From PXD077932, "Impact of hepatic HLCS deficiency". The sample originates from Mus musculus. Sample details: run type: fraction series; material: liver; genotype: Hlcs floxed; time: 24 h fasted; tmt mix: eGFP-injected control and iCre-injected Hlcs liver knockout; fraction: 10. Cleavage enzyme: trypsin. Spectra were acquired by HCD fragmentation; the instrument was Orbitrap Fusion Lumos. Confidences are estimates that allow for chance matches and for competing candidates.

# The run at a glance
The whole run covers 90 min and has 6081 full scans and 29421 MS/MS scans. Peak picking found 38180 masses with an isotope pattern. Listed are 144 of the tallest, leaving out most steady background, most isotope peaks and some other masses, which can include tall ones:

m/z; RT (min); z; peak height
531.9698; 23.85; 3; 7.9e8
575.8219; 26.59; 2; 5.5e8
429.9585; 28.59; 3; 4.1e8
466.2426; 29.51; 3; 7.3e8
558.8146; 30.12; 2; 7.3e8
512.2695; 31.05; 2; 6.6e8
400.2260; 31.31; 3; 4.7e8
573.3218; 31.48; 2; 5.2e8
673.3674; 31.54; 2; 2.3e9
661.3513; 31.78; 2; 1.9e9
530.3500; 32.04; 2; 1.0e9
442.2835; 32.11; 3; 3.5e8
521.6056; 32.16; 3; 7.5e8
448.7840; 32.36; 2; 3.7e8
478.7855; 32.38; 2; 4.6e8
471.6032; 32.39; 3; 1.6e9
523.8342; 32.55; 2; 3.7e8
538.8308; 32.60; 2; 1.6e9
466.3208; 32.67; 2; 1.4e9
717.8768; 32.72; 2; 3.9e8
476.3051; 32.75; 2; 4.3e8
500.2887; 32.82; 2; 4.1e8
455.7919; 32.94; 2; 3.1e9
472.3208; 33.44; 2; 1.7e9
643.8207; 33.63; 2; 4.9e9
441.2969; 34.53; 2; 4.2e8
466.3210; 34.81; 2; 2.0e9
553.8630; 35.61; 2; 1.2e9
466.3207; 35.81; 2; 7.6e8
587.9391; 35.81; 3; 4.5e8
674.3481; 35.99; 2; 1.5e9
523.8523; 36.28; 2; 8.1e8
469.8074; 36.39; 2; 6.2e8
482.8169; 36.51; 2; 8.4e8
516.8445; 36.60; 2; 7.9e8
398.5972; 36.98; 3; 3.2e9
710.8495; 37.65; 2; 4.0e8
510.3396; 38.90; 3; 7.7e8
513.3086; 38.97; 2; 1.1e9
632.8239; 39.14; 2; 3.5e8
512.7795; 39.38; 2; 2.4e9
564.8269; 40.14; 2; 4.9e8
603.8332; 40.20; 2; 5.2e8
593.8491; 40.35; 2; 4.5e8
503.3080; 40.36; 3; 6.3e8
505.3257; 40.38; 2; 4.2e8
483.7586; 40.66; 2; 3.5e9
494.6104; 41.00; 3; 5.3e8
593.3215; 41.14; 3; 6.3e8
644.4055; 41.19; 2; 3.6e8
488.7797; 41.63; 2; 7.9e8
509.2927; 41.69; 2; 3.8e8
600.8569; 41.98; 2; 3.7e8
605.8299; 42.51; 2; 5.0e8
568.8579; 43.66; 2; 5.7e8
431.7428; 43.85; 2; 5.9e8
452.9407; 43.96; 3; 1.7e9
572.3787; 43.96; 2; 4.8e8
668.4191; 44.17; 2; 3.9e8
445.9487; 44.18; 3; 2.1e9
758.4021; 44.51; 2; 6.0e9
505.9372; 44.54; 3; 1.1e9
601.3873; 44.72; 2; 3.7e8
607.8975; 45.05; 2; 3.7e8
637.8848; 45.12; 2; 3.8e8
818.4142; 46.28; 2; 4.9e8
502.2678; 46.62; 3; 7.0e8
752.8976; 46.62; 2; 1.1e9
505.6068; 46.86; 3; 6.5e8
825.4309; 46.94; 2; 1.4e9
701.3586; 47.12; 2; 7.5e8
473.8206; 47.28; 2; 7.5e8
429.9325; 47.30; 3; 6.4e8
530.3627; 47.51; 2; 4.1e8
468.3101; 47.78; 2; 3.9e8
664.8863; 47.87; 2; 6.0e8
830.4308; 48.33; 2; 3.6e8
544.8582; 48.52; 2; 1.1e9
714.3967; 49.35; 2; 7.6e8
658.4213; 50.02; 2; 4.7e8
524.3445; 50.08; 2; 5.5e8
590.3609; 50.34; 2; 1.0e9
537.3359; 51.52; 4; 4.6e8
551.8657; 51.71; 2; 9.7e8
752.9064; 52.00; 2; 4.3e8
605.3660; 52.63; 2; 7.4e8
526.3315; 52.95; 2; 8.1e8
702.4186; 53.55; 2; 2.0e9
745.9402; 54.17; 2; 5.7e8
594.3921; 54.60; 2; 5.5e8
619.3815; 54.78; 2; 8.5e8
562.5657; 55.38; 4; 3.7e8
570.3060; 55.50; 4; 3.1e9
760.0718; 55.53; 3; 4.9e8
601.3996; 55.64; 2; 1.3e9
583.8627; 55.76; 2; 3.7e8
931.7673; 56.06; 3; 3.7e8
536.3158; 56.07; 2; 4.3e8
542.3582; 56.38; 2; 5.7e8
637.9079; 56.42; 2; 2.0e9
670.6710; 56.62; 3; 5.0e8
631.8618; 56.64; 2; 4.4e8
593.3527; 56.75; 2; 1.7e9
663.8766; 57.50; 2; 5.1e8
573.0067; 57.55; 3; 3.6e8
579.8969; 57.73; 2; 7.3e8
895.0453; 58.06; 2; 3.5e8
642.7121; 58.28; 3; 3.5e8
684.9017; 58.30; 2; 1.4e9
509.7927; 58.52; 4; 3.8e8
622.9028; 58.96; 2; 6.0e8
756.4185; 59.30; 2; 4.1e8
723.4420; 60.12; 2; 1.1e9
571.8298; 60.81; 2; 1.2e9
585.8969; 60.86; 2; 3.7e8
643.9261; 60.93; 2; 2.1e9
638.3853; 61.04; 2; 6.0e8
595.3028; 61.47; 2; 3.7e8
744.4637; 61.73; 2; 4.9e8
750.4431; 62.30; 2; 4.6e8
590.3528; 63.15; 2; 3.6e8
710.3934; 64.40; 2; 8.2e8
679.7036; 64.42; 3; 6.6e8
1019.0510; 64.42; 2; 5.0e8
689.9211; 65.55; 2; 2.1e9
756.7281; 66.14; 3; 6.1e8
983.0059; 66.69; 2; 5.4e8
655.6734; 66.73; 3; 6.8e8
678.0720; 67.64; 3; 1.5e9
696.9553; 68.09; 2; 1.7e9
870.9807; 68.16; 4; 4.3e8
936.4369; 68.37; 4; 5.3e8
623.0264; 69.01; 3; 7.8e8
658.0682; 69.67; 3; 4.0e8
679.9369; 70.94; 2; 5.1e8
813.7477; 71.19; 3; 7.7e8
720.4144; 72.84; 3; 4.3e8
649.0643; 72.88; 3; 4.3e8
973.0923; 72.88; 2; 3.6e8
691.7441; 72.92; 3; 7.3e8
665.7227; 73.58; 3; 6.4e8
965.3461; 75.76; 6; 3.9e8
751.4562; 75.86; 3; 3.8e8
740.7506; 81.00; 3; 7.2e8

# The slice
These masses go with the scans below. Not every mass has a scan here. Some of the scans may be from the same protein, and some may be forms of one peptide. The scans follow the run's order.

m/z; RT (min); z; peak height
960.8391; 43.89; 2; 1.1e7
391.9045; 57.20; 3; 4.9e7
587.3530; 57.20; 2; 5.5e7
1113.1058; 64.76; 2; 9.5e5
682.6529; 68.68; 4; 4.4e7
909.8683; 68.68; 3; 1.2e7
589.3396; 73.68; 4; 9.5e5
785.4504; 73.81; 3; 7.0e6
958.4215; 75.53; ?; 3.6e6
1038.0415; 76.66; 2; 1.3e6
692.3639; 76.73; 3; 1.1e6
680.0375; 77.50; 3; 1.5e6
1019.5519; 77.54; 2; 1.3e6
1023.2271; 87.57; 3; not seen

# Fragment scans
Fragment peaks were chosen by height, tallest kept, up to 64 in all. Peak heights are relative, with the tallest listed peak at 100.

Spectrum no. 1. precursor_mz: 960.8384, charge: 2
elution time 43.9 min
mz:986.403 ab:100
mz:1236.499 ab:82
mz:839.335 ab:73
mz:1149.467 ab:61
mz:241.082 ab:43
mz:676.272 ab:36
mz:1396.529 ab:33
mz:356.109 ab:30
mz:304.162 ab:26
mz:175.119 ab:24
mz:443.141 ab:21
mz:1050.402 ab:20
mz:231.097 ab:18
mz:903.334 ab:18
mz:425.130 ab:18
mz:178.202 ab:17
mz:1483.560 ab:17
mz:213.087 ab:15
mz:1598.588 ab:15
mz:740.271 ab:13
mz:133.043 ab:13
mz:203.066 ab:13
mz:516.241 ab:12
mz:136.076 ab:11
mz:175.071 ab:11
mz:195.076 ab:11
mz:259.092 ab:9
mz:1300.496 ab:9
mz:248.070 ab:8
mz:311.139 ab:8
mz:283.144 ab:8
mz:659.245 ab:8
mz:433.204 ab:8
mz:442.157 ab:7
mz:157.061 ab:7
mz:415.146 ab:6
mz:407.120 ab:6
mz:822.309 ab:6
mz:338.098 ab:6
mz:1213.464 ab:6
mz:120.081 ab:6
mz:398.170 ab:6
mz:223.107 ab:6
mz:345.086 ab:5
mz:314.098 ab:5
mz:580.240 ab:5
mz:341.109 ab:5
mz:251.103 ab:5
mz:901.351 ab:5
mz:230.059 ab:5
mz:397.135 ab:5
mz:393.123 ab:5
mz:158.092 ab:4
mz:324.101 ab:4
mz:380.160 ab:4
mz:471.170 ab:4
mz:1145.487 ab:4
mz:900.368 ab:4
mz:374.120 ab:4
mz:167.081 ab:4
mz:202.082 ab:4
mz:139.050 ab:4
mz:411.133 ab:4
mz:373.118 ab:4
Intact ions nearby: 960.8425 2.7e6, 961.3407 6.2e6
Fragment matches: y1 +R = 175.12, y2 +E = 304.16, y3 +E = 433.20, y4 +M(ox) = 580.24, y5 +C(cam) = 740.27, y6 +Y = 903.33, y7 +F = 1050.40, y8 +Y = 1213.46, y9 +S = 1300.50, b2 +EE = 259.09, b3 +D = 374.12, y1-NH3 = 158.09, y4-CH4SO = 516.24, y5-CH4SO = 676.27, y6-CH4SO = 839.34, y7-CH4SO = 986.40, y8-CH4SO = 1149.47, y9-CH4SO = 1236.50, y10-CH4SO = 1396.53, y11-CH4SO = 1483.56, y12-CH4SO = 1598.59, b2-H2O = 241.08, b3-H2O = 356.11, b4-H2O = 443.14, a2 = 231.10, SYF-H2O internal = 380.16, C(cam)SY-H2O internal = 393.12, SYF internal = 398.17, C(cam)SY internal = 411.13, FYC(cam) internal = 471.17, imm F = 120.08, imm C(cam) = 133.04, imm Y = 136.08
Putative peptide: EEDSC(cam)SYFYC(cam)M(ox)EER
Estimated confidence: almost certain, 99%
From: Murinoglobulin-1 (Mug1, P28665)

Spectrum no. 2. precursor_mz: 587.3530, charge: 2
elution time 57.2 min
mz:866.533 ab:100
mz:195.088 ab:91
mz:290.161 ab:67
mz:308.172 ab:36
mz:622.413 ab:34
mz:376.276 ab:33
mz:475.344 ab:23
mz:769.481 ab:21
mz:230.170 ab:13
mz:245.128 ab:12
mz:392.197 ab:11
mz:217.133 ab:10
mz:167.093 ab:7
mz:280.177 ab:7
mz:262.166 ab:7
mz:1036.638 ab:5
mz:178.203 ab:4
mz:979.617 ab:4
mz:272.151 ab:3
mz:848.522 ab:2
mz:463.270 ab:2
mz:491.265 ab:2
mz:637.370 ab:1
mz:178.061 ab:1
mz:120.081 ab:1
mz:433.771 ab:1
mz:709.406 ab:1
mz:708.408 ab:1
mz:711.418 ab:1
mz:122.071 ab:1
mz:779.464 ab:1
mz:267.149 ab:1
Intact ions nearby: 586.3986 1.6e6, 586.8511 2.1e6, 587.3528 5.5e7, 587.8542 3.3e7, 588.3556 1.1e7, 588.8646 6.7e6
Fragment matches: y1 +K(tmt) = 376.28, y2 +V = 475.34, y3 +F = 622.41, y4 +F = 769.48, y5 +P = 866.53, y5(2+) = 433.77, y6 +I = 979.62, y7 +G = 1036.64, b2 +HG = 195.09, b3 +I = 308.17, b3-H2O = 290.16, a2 = 167.09, a3 = 280.18, PF-CO internal = 217.13, PF internal = 245.13, PFF internal = 392.20, PFFV internal = 491.27, imm F = 120.08, tag ion = 230.17
Putative peptide: HGIPFFVK(tmt)
Estimated confidence: almost certain, 99%
From: Murinoglobulin-1 (Mug1, P28665) (or a close relative)

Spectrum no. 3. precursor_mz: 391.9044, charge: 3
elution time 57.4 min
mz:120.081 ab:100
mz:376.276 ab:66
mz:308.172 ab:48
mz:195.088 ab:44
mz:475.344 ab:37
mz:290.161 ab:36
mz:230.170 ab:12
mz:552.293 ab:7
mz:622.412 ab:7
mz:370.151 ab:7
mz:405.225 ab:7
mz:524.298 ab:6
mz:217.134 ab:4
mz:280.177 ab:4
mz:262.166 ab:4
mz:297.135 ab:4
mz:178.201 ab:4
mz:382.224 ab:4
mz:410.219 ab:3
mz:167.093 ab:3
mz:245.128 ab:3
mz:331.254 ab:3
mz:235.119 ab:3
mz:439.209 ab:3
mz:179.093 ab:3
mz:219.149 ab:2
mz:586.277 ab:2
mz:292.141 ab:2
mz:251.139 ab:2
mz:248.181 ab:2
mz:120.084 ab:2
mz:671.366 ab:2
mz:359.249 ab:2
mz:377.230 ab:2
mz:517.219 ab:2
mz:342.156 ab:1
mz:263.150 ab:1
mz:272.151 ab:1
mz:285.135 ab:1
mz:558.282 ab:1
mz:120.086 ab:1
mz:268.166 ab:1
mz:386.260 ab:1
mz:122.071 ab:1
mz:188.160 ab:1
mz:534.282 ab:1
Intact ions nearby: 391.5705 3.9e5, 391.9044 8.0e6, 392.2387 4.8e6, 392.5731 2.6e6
Same neutral mass as scan 2, at another charge and at about the same time. Recurring here: that scan's b2, b3, y1, y2 and y3.
Fragment matches: y1 +K(tmt) = 376.28, y2 +V = 475.34, y3 +F = 622.41, b2 +HG = 195.09, b3 +I = 308.17, b4 +P = 405.23, b5 +F = 552.29, y1-NH3 = 359.25, b3-H2O = 290.16, b5-H2O = 534.28, a2 = 167.09, a3 = 280.18, a4 = 377.23, a5 = 524.30, PF-CO internal = 217.13, PF internal = 245.13, GIP internal = 268.17, imm F = 120.08, tag ion = 230.17
Putative peptide: HGIPFFVK(tmt)
Estimated confidence: almost certain, 99%
From: Murinoglobulin-1 (Mug1, P28665) (or a close relative)

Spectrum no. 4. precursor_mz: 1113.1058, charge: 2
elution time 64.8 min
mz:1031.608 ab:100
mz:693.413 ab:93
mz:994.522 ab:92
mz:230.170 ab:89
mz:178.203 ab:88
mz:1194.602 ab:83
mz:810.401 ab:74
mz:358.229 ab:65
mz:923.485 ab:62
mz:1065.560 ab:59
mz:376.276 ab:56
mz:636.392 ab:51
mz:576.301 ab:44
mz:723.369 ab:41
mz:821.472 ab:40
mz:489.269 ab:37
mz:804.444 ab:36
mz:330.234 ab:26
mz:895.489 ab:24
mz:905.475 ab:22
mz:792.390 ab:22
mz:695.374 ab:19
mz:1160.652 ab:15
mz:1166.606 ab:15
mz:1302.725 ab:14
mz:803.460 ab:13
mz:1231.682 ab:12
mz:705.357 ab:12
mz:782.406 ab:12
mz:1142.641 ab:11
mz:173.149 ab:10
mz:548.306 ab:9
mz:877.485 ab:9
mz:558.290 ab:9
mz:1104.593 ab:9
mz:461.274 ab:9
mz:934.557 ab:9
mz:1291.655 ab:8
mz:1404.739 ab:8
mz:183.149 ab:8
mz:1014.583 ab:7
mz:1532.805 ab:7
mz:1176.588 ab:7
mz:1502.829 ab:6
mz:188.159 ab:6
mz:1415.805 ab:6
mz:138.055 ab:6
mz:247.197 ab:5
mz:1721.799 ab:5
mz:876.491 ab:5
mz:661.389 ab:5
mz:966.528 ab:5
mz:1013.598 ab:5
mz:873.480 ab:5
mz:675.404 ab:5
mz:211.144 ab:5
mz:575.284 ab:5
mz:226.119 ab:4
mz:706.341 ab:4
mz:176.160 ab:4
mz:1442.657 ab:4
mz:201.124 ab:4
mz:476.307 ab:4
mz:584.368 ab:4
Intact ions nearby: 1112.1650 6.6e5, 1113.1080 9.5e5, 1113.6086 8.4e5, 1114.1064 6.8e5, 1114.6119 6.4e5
Fragment matches: y1 +K(tmt) = 376.28, y3 +PY = 636.39, y4 +G = 693.41, y5 +Q = 821.47, y6 +I = 934.56, y7 +P = 1031.61, y8 +E = 1160.65, y9 +A = 1231.68, y10 +A = 1302.73, y11 +L = 1415.81, y12 +S = 1502.83, b1 +(tmt)-Q = 358.23, b2 +M = 489.27, b3 +S = 576.30, b4 +F = 723.37, b5 +S = 810.40, b6 +L = 923.49, b7 +A = 994.52, b8 +A = 1065.56, b9 +E = 1194.60, b10 +P = 1291.66, b11 +I = 1404.74, b12 +Q = 1532.81, y4-H2O = 675.40, y5-NH3 = 804.44, y7-NH3 = 1014.58, y8-H2O = 1142.64, b3-H2O = 558.29, b4-H2O = 705.36, b4-NH3 = 706.34, b5-H2O = 792.39, b6-H2O = 905.48, b9-H2O = 1176.59, a1 = 330.23, a2 = 461.27, a3 = 548.31, a4 = 695.37, a5 = 782.41, a6 = 895.49, a7 = 966.53, a9 = 1166.61, precursor-NH3(2+) = 1104.59, PI-CO internal = 183.15, SL internal = 201.12, PI internal = 211.14, tag ion = 230.17
Putative peptide: (tmt)-QMSFSLAAEPIQGPYK(tmt)
Estimated confidence: almost certain, 99%
From: Murinoglobulin-1 (Mug1, P28665) (or a close relative)

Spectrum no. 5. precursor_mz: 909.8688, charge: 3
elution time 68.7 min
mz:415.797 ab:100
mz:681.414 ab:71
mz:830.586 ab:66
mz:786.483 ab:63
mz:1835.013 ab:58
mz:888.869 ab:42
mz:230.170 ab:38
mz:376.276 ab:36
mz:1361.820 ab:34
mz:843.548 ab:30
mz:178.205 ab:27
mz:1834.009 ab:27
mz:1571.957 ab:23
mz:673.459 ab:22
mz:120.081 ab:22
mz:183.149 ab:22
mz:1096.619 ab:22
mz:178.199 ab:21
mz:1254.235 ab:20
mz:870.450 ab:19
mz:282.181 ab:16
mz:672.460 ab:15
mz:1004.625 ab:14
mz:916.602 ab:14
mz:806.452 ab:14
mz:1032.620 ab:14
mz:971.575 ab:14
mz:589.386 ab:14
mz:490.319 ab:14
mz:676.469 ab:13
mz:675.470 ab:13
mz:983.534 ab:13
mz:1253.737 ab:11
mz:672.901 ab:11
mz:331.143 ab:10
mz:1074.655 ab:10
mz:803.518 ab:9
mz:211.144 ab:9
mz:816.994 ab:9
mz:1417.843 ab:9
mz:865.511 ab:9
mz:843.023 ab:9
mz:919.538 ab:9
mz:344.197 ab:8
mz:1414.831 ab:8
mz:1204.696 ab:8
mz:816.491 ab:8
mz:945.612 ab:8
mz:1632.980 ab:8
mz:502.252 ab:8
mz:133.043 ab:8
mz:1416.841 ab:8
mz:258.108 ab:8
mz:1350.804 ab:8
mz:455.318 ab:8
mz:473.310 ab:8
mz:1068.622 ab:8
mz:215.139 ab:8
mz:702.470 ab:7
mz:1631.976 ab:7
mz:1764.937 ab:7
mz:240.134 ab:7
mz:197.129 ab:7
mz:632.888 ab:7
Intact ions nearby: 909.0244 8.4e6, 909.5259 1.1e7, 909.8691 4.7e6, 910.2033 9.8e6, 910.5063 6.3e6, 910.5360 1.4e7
Fragment matches: y1 +K(tmt) = 376.28, y3 +PK(tmt) = 830.59, y3(2+) = 415.80, y4 +D = 945.61, y4(2+) = 473.31, y5 +E = 1074.66, y7 +YI = 1350.80, y10 +PLA = 1631.98, y10(2+) = 816.49, b7 = 870.45, b8 +L = 983.53, b9 +L = 1096.62, b2-CH4SO = 197.13, b7-CH4SO = 806.45, b8-CH4SO = 919.54, b9-CH4SO = 1032.62, b16-CH4SO = 1834.01, a9 = 1068.62, PLA internal = 282.18, tag ion = 230.17, y10(2+)+i = 816.99, y10+i = 1632.98
Putative peptide: M(ox)LRPLNELLPLAYIEDPK(tmt)K(tmt)
Estimated confidence: highly likely, 90%
From: Murinoglobulin-1 (Mug1, P28665)

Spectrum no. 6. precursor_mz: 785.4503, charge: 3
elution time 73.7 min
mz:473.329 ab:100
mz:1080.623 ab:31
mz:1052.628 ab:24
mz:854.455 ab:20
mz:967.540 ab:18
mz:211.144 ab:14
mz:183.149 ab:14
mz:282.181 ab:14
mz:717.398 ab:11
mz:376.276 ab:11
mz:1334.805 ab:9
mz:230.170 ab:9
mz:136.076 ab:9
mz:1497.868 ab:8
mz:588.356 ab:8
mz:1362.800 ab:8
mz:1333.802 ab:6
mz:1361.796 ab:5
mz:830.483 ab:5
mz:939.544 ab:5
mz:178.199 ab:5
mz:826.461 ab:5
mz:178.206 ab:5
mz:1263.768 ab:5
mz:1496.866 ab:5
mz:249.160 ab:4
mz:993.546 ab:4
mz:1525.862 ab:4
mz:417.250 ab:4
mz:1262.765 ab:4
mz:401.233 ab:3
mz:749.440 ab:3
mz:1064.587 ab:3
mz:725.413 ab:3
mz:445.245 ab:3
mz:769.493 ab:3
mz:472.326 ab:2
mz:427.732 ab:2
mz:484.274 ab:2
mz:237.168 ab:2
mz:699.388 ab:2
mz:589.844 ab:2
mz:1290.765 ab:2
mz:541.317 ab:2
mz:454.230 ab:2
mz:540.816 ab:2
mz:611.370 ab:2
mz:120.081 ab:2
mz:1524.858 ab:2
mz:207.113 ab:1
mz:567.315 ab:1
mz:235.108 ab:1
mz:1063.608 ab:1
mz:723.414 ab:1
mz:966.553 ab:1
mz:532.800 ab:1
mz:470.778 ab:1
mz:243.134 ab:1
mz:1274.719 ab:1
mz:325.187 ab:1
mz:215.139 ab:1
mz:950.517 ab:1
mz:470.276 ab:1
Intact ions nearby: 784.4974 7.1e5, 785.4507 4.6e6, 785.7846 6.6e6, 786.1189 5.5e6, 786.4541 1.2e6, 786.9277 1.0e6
Fragment matches: y1 +K(tmt) = 376.28, y2 +P = 473.33, y2(2+) = 237.17, y3 +D = 588.36, y4 +E = 717.40, y5 +I = 830.48, y6 +Y = 993.55, y7 +A = 1064.59, y7(2+) = 532.80, y9 +PL = 1274.72, b3 +MLR = 401.23, b5 +PL = 611.37, b6 +N = 725.41, b7 +E = 854.46, b7(2+) = 427.73, b8 +L = 967.54, b8(2+) = 484.27, b9 +L = 1080.62, b9(2+) = 540.82, b11 +PL = 1290.77, b12 +A = 1361.80, b13 +Y = 1524.86, y4-H2O = 699.39, b8-NH3 = 950.52, a7 = 826.46, a8 = 939.54, a9 = 1052.63, a11 = 1262.77, a12 = 1333.80, a13 = 1496.87, PL-CO internal = 183.15, AY-CO internal = 207.11, PL internal = 211.14, EL-CO internal = 215.14, AY internal = 235.11, EL internal = 243.13, PLA internal = 282.18, PLN internal = 325.19, PLAY internal = 445.25, PLNE internal = 454.23, PLNEL internal = 567.32, imm Y = 136.08, tag ion = 230.17, b9(2+)+i = 541.32, a11+i = 1263.77, a12+i = 1334.81, b12+i = 1362.80
Putative peptide: MLRPLNELLPLAYIEDPK(tmt)
Estimated confidence: almost certain, 99%
From: Murinoglobulin-1 (Mug1, P28665)

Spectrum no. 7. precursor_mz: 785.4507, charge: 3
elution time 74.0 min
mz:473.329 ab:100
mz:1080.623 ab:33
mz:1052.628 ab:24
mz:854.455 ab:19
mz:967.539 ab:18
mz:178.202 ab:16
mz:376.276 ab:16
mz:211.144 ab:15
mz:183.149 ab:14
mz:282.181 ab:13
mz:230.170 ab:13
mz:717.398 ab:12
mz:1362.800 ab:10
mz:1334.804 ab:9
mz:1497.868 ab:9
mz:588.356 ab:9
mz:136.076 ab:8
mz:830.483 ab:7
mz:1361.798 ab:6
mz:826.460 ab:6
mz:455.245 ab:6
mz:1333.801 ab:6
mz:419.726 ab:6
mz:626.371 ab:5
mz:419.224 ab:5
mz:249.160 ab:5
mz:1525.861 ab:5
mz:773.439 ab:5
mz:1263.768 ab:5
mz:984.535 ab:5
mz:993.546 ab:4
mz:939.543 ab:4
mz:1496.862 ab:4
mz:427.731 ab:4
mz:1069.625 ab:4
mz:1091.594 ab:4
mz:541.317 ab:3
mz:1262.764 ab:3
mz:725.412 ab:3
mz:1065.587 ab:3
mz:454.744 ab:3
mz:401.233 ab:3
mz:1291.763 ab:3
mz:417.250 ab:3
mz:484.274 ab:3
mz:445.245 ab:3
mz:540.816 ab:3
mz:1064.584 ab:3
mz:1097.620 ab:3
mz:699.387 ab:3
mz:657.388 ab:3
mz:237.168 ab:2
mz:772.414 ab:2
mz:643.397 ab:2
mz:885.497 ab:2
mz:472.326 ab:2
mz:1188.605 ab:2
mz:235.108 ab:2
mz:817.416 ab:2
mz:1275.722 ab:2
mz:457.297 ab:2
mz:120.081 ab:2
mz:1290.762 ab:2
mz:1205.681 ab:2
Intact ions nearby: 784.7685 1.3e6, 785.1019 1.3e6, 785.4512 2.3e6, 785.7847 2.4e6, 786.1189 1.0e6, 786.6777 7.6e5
Same precursor as scan 6 and at about the same time. The peaks in common include that scan's y1, y2, y2(2+), y3, y4, y5, y6 and y7.
Fragment matches: y1 +K(tmt) = 376.28, y2 +P = 473.33, y2(2+) = 237.17, y3 +D = 588.36, y4 +E = 717.40, y5 +I = 830.48, y6 +Y = 993.55, y7 +A = 1064.58, b3 +MLR = 401.23, b6 +PLN = 725.41, b7 +E = 854.46, b7(2+) = 427.73, b8 +L = 967.54, b8(2+) = 484.27, b9 +L = 1080.62, b9(2+) = 540.82, b11 +PL = 1290.76, b12 +A = 1361.80, y4-H2O = 699.39, a7 = 826.46, a8 = 939.54, a9 = 1052.63, a11 = 1262.76, a12 = 1333.80, PL-CO internal = 183.15, PL internal = 211.14, AY internal = 235.11, PLA internal = 282.18, PLAY internal = 445.25, imm Y = 136.08, tag ion = 230.17, b9(2+)+i = 541.32, y7+i = 1065.59, a11+i = 1263.77, b12+i = 1362.80
Putative peptide: MLRPLNELLPLAYIEDPK(tmt)
Estimated confidence: almost certain, 99%
From: Murinoglobulin-1 (Mug1, P28665)

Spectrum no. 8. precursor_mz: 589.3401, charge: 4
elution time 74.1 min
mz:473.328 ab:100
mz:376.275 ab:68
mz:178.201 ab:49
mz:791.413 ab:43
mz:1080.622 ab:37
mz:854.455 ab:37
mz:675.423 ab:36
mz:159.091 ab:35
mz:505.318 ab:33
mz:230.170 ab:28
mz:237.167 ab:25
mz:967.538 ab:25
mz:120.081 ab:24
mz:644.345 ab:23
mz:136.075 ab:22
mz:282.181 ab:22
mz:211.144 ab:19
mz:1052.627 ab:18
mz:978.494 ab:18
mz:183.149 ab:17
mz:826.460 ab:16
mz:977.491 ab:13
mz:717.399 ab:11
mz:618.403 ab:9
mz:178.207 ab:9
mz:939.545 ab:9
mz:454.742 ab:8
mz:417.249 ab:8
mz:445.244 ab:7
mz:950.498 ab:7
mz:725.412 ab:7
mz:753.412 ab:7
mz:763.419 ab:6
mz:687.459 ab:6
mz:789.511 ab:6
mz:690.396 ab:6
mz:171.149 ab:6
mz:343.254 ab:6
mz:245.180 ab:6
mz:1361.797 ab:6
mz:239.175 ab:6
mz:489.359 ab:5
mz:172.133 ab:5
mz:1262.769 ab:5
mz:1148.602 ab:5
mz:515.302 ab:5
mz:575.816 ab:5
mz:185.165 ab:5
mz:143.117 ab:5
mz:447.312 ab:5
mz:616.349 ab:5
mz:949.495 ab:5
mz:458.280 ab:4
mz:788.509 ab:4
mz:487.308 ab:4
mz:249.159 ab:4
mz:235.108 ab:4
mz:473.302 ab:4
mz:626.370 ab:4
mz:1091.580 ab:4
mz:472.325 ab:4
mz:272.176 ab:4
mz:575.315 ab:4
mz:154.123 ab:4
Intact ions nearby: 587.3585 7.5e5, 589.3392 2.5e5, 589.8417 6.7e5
The same neutral mass as scan 7, in a different charge state and at about the same time. The peaks in common include that scan's b7, b8, b9, b12, y1, y2, y2(2+) and y4.
Fragment matches: y1 +K(tmt) = 376.28, y2 +P = 473.33, y2(2+) = 237.17, y4 +ED = 717.40, b6 = 725.41, b7 +E = 854.46, b8 +L = 967.54, b9 +L = 1080.62, b12 +PLA = 1361.80, a7 = 826.46, a8 = 939.55, a9 = 1052.63, PLA internal = 282.18, PLAY internal = 445.24, imm Y = 136.08, tag ion = 230.17
Putative peptide: MLRPLNELLPLAYIEDPK(tmt)
Estimated confidence: highly likely, 90%
From: Murinoglobulin-1 (Mug1, P28665)

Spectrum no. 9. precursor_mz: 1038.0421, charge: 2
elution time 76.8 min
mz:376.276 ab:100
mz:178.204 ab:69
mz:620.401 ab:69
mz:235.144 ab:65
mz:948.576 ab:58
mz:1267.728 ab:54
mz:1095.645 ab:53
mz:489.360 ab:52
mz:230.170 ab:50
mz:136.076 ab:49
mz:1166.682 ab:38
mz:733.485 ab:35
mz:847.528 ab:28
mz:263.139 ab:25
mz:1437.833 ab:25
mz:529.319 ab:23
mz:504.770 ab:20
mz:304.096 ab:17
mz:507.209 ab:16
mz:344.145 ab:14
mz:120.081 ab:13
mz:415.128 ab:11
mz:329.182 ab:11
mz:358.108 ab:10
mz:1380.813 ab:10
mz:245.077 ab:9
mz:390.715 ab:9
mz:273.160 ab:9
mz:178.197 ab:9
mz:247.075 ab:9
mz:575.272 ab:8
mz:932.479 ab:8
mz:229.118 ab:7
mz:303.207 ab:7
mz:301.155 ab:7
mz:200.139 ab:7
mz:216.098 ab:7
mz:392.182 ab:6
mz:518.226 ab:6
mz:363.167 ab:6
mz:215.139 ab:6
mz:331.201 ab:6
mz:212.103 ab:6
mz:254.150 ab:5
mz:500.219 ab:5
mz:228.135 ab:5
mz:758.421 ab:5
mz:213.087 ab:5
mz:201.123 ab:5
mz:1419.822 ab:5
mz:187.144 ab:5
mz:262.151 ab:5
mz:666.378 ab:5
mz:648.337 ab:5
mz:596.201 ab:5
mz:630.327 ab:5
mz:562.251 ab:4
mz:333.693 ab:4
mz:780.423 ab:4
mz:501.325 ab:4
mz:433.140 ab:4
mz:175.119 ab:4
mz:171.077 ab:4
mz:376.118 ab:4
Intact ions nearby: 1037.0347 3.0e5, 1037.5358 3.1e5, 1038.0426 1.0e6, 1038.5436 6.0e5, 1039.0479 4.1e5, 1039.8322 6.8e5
Fragment matches: y1 +K(tmt) = 376.28, y2 +I = 489.36, y3 +M = 620.40, y4 +L = 733.49, y5 +N = 847.53, y6 +T = 948.58, y7 +F = 1095.65, y8 +A = 1166.68, y9 +T = 1267.73, y10 +L = 1380.81, y11 +G = 1437.83, b2 +YV = 263.14, b3 +E = 392.18, b4 +D = 507.21, y11-H2O = 1419.82, a2 = 235.14, LT-CO internal = 187.14, NL-CO internal = 200.14, VE-CO internal = 201.12, LT internal = 215.14, TN internal = 216.10, NL internal = 228.14, VE internal = 229.12, ED internal = 245.08, DM internal = 247.08, DMG internal = 304.10, TNL internal = 329.18, VED internal = 344.15, EDM-H2O internal = 358.11, FTN internal = 363.17, EDM internal = 376.12, EDMG internal = 433.14, imm F = 120.08, imm Y = 136.08, tag ion = 230.17
Putative peptide: YVEDMGLTAFTNLMIK(tmt)
Estimated confidence: almost certain, 99%
From: Murinoglobulin-1 (Mug1, P28665)

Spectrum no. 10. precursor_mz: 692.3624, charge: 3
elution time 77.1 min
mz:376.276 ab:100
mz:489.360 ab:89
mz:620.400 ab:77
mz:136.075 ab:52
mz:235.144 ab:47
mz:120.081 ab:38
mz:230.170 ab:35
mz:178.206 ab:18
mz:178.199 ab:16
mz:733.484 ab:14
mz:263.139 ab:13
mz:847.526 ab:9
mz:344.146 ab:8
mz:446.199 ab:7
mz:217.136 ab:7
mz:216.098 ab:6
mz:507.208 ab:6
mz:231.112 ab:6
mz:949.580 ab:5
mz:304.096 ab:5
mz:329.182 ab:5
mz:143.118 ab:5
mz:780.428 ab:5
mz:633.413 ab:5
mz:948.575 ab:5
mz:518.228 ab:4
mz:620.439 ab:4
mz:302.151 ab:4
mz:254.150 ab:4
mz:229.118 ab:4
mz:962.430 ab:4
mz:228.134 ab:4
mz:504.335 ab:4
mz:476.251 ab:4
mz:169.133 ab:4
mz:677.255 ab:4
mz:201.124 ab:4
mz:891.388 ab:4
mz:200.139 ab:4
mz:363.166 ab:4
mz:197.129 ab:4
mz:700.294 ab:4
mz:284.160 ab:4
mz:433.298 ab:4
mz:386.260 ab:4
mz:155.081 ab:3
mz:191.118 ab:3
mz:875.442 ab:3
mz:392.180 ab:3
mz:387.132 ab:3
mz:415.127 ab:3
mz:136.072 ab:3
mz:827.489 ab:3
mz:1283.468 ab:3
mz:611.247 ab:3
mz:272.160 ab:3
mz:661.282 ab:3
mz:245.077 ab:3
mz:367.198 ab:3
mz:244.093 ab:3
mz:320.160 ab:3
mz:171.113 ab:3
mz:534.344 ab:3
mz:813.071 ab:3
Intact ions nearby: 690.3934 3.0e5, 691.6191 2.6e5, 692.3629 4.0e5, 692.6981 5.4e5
Same neutral mass as scan 9, at another charge and at about the same time. Shared peaks include scan 9's b3, b4, y1, y2, y3, y4, y5 and y6.
Fragment matches: y1 +K(tmt) = 376.28, y2 +I = 489.36, y3 +M = 620.40, y4 +L = 733.48, y5 +N = 847.53, y6 +T = 948.58, b2 +YV = 263.14, b3 +E = 392.18, b4 +D = 507.21, b6-H2O = 677.26, b8-H2O = 891.39, b9-H2O = 962.43, a2 = 235.14, GL-CO internal = 143.12, GL internal = 171.11, NL-CO internal = 200.14, VE-CO internal = 201.12, TN internal = 216.10, NL internal = 228.13, VE internal = 229.12, ED internal = 245.08, GLT-H2O internal = 254.15, GLT internal = 272.16, MGL internal = 302.15, DMG internal = 304.10, TAF internal = 320.16, TNL internal = 329.18, VED internal = 344.15, FTN internal = 363.17, FTNL internal = 476.25, imm F = 120.08, imm Y = 136.08, tag ion = 230.17, y6+i = 949.58
Putative peptide: YVEDMGLTAFTNLMIK(tmt)
Estimated confidence: almost certain, 99%
From: Murinoglobulin-1 (Mug1, P28665)

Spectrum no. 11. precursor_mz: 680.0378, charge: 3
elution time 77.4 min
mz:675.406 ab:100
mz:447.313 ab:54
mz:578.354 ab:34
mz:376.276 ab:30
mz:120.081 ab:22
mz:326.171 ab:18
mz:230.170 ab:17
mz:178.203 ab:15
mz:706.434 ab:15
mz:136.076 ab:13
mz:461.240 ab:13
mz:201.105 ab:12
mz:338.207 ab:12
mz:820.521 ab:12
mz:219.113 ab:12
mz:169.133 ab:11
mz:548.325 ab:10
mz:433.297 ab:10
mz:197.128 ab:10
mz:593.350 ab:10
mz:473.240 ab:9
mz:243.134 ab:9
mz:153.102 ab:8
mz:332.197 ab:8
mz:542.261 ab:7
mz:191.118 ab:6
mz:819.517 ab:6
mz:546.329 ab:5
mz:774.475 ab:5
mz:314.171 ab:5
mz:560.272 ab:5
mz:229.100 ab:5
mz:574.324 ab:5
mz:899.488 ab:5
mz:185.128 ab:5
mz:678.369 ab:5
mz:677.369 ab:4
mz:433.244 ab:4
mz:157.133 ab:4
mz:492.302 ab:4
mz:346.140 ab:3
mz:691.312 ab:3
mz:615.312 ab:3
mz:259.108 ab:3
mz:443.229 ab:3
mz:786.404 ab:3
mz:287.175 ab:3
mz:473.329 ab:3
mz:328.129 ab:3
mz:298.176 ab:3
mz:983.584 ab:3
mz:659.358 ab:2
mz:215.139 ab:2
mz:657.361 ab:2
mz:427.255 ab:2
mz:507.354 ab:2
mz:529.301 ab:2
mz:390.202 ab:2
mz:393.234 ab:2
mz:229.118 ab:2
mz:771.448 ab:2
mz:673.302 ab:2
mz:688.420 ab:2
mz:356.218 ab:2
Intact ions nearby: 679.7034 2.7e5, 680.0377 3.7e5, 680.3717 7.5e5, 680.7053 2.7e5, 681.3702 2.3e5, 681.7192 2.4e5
Fragment matches: y1 +K(tmt) = 376.28, y2 +A = 447.31, y3 +M = 578.35, y4 +P = 675.41, y4(2+) = 338.21, y5 +V = 774.48, b2 +FA = 219.11, b3 +L = 332.20, b4 +E = 461.24, b5 +I = 574.32, b8 +PVE = 899.49, b4-H2O = 443.23, a2 = 191.12, a4 = 433.24, a5 = 546.33, AL-CO internal = 157.13, PV-CO internal = 169.13, AL internal = 185.13, PV internal = 197.13, PM-CO internal = 201.11, LE-CO internal = 215.14, PM internal = 229.10, VE internal = 229.12, LE internal = 243.13, ALE internal = 314.17, PVE internal = 326.17, LEI internal = 356.22, ALEI internal = 427.26, PVEF internal = 473.24, PVEFS internal = 560.27, PVEFSM internal = 691.31, imm F = 120.08, tag ion = 230.17
Putative peptide: FALEIPVEFSMVPMAK(tmt)
Estimated confidence: almost certain, 99%
From: Murinoglobulin-1 (Mug1, P28665)

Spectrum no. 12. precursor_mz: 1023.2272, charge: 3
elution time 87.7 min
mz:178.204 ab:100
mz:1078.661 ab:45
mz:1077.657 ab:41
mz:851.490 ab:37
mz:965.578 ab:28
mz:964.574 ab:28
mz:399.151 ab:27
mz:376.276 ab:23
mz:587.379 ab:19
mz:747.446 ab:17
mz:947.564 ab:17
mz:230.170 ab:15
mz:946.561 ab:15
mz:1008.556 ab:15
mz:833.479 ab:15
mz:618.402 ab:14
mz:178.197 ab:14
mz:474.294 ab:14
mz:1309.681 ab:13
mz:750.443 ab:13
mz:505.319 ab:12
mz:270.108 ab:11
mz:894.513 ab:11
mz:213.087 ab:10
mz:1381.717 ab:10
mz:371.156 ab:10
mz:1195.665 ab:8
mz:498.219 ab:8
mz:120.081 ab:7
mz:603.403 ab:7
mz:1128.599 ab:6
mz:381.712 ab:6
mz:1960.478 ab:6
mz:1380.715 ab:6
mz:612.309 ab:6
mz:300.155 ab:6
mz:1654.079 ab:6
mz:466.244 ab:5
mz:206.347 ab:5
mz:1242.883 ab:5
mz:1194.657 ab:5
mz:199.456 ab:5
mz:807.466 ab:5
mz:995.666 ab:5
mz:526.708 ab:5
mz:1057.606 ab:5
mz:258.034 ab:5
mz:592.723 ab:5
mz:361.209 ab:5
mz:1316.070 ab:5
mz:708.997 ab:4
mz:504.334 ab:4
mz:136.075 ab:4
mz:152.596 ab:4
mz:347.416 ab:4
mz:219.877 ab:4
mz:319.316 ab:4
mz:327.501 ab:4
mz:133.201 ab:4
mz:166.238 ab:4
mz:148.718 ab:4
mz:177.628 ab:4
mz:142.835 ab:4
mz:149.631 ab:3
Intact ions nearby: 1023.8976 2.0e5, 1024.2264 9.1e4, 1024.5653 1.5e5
Fragment matches: y1 +K(tmt) = 376.28, y2 +E = 505.32, y3 +I = 618.40, y4 +E = 747.45, y5 +F = 894.51, y6 +N = 1008.56, y8 +SV = 1194.66, y9 +D = 1309.68, y10 +A = 1380.72, b1 +(tmt)-M = 361.21, b2 +L = 474.29, b3 +I = 587.38, b4 +Y = 750.44, b5 +T = 851.49, b6 +I = 964.57, b7 +L = 1077.66, b5-H2O = 833.48, b6-H2O = 946.56, PD internal = 213.09, PDG internal = 270.11, IAD internal = 300.16, PDGE internal = 399.15, PDGEV internal = 498.22, imm F = 120.08, imm Y = 136.08, tag ion = 230.17, b6-H2O+i = 947.56, b6+i = 965.58, b7+i = 1078.66
Putative peptide: (tmt)-MLIYTILPDGEVIADSVNFEIEK(tmt)
Estimated confidence: almost certain, 99%
From: Murinoglobulin-1 (Mug1, P28665) (or a close relative)

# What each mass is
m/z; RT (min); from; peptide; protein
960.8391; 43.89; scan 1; EEDSC(cam)SYFYC(cam)M(ox)EER; Mug1
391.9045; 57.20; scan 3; HGIPFFVK(tmt); Mug1 (or a close relative)
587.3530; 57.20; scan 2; HGIPFFVK(tmt); Mug1 (or a close relative)
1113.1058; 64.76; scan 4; (tmt)-QMSFSLAAEPIQGPYK(tmt); Mug1 (or a close relative)
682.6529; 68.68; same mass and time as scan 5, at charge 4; M(ox)LRPLNELLPLAYIEDPK(tmt)K(tmt); Mug1
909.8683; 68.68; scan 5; M(ox)LRPLNELLPLAYIEDPK(tmt)K(tmt); Mug1
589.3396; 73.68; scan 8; MLRPLNELLPLAYIEDPK(tmt); Mug1
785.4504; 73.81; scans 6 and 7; MLRPLNELLPLAYIEDPK(tmt); Mug1
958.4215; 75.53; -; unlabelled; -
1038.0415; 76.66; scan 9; YVEDMGLTAFTNLMIK(tmt); Mug1
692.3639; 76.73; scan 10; YVEDMGLTAFTNLMIK(tmt); Mug1
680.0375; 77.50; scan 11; FALEIPVEFSMVPMAK(tmt); Mug1
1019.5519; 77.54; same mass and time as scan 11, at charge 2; FALEIPVEFSMVPMAK(tmt); Mug1
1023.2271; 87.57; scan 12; (tmt)-MLIYTILPDGEVIADSVNFEIEK(tmt); Mug1 (or a close relative)

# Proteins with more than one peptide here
- Scans 1, 2, 3, 4, 5, 6, 7, 8, 9, 10, 11 and 12: 8 peptides of Murinoglobulin-1 (Mug1, P28665). These scans cover residues 154-172, 189-204, 351-358, 417-430, 516-554 and 660-675 of its 1476 residues. 3 of the peptides could also come from a close relative.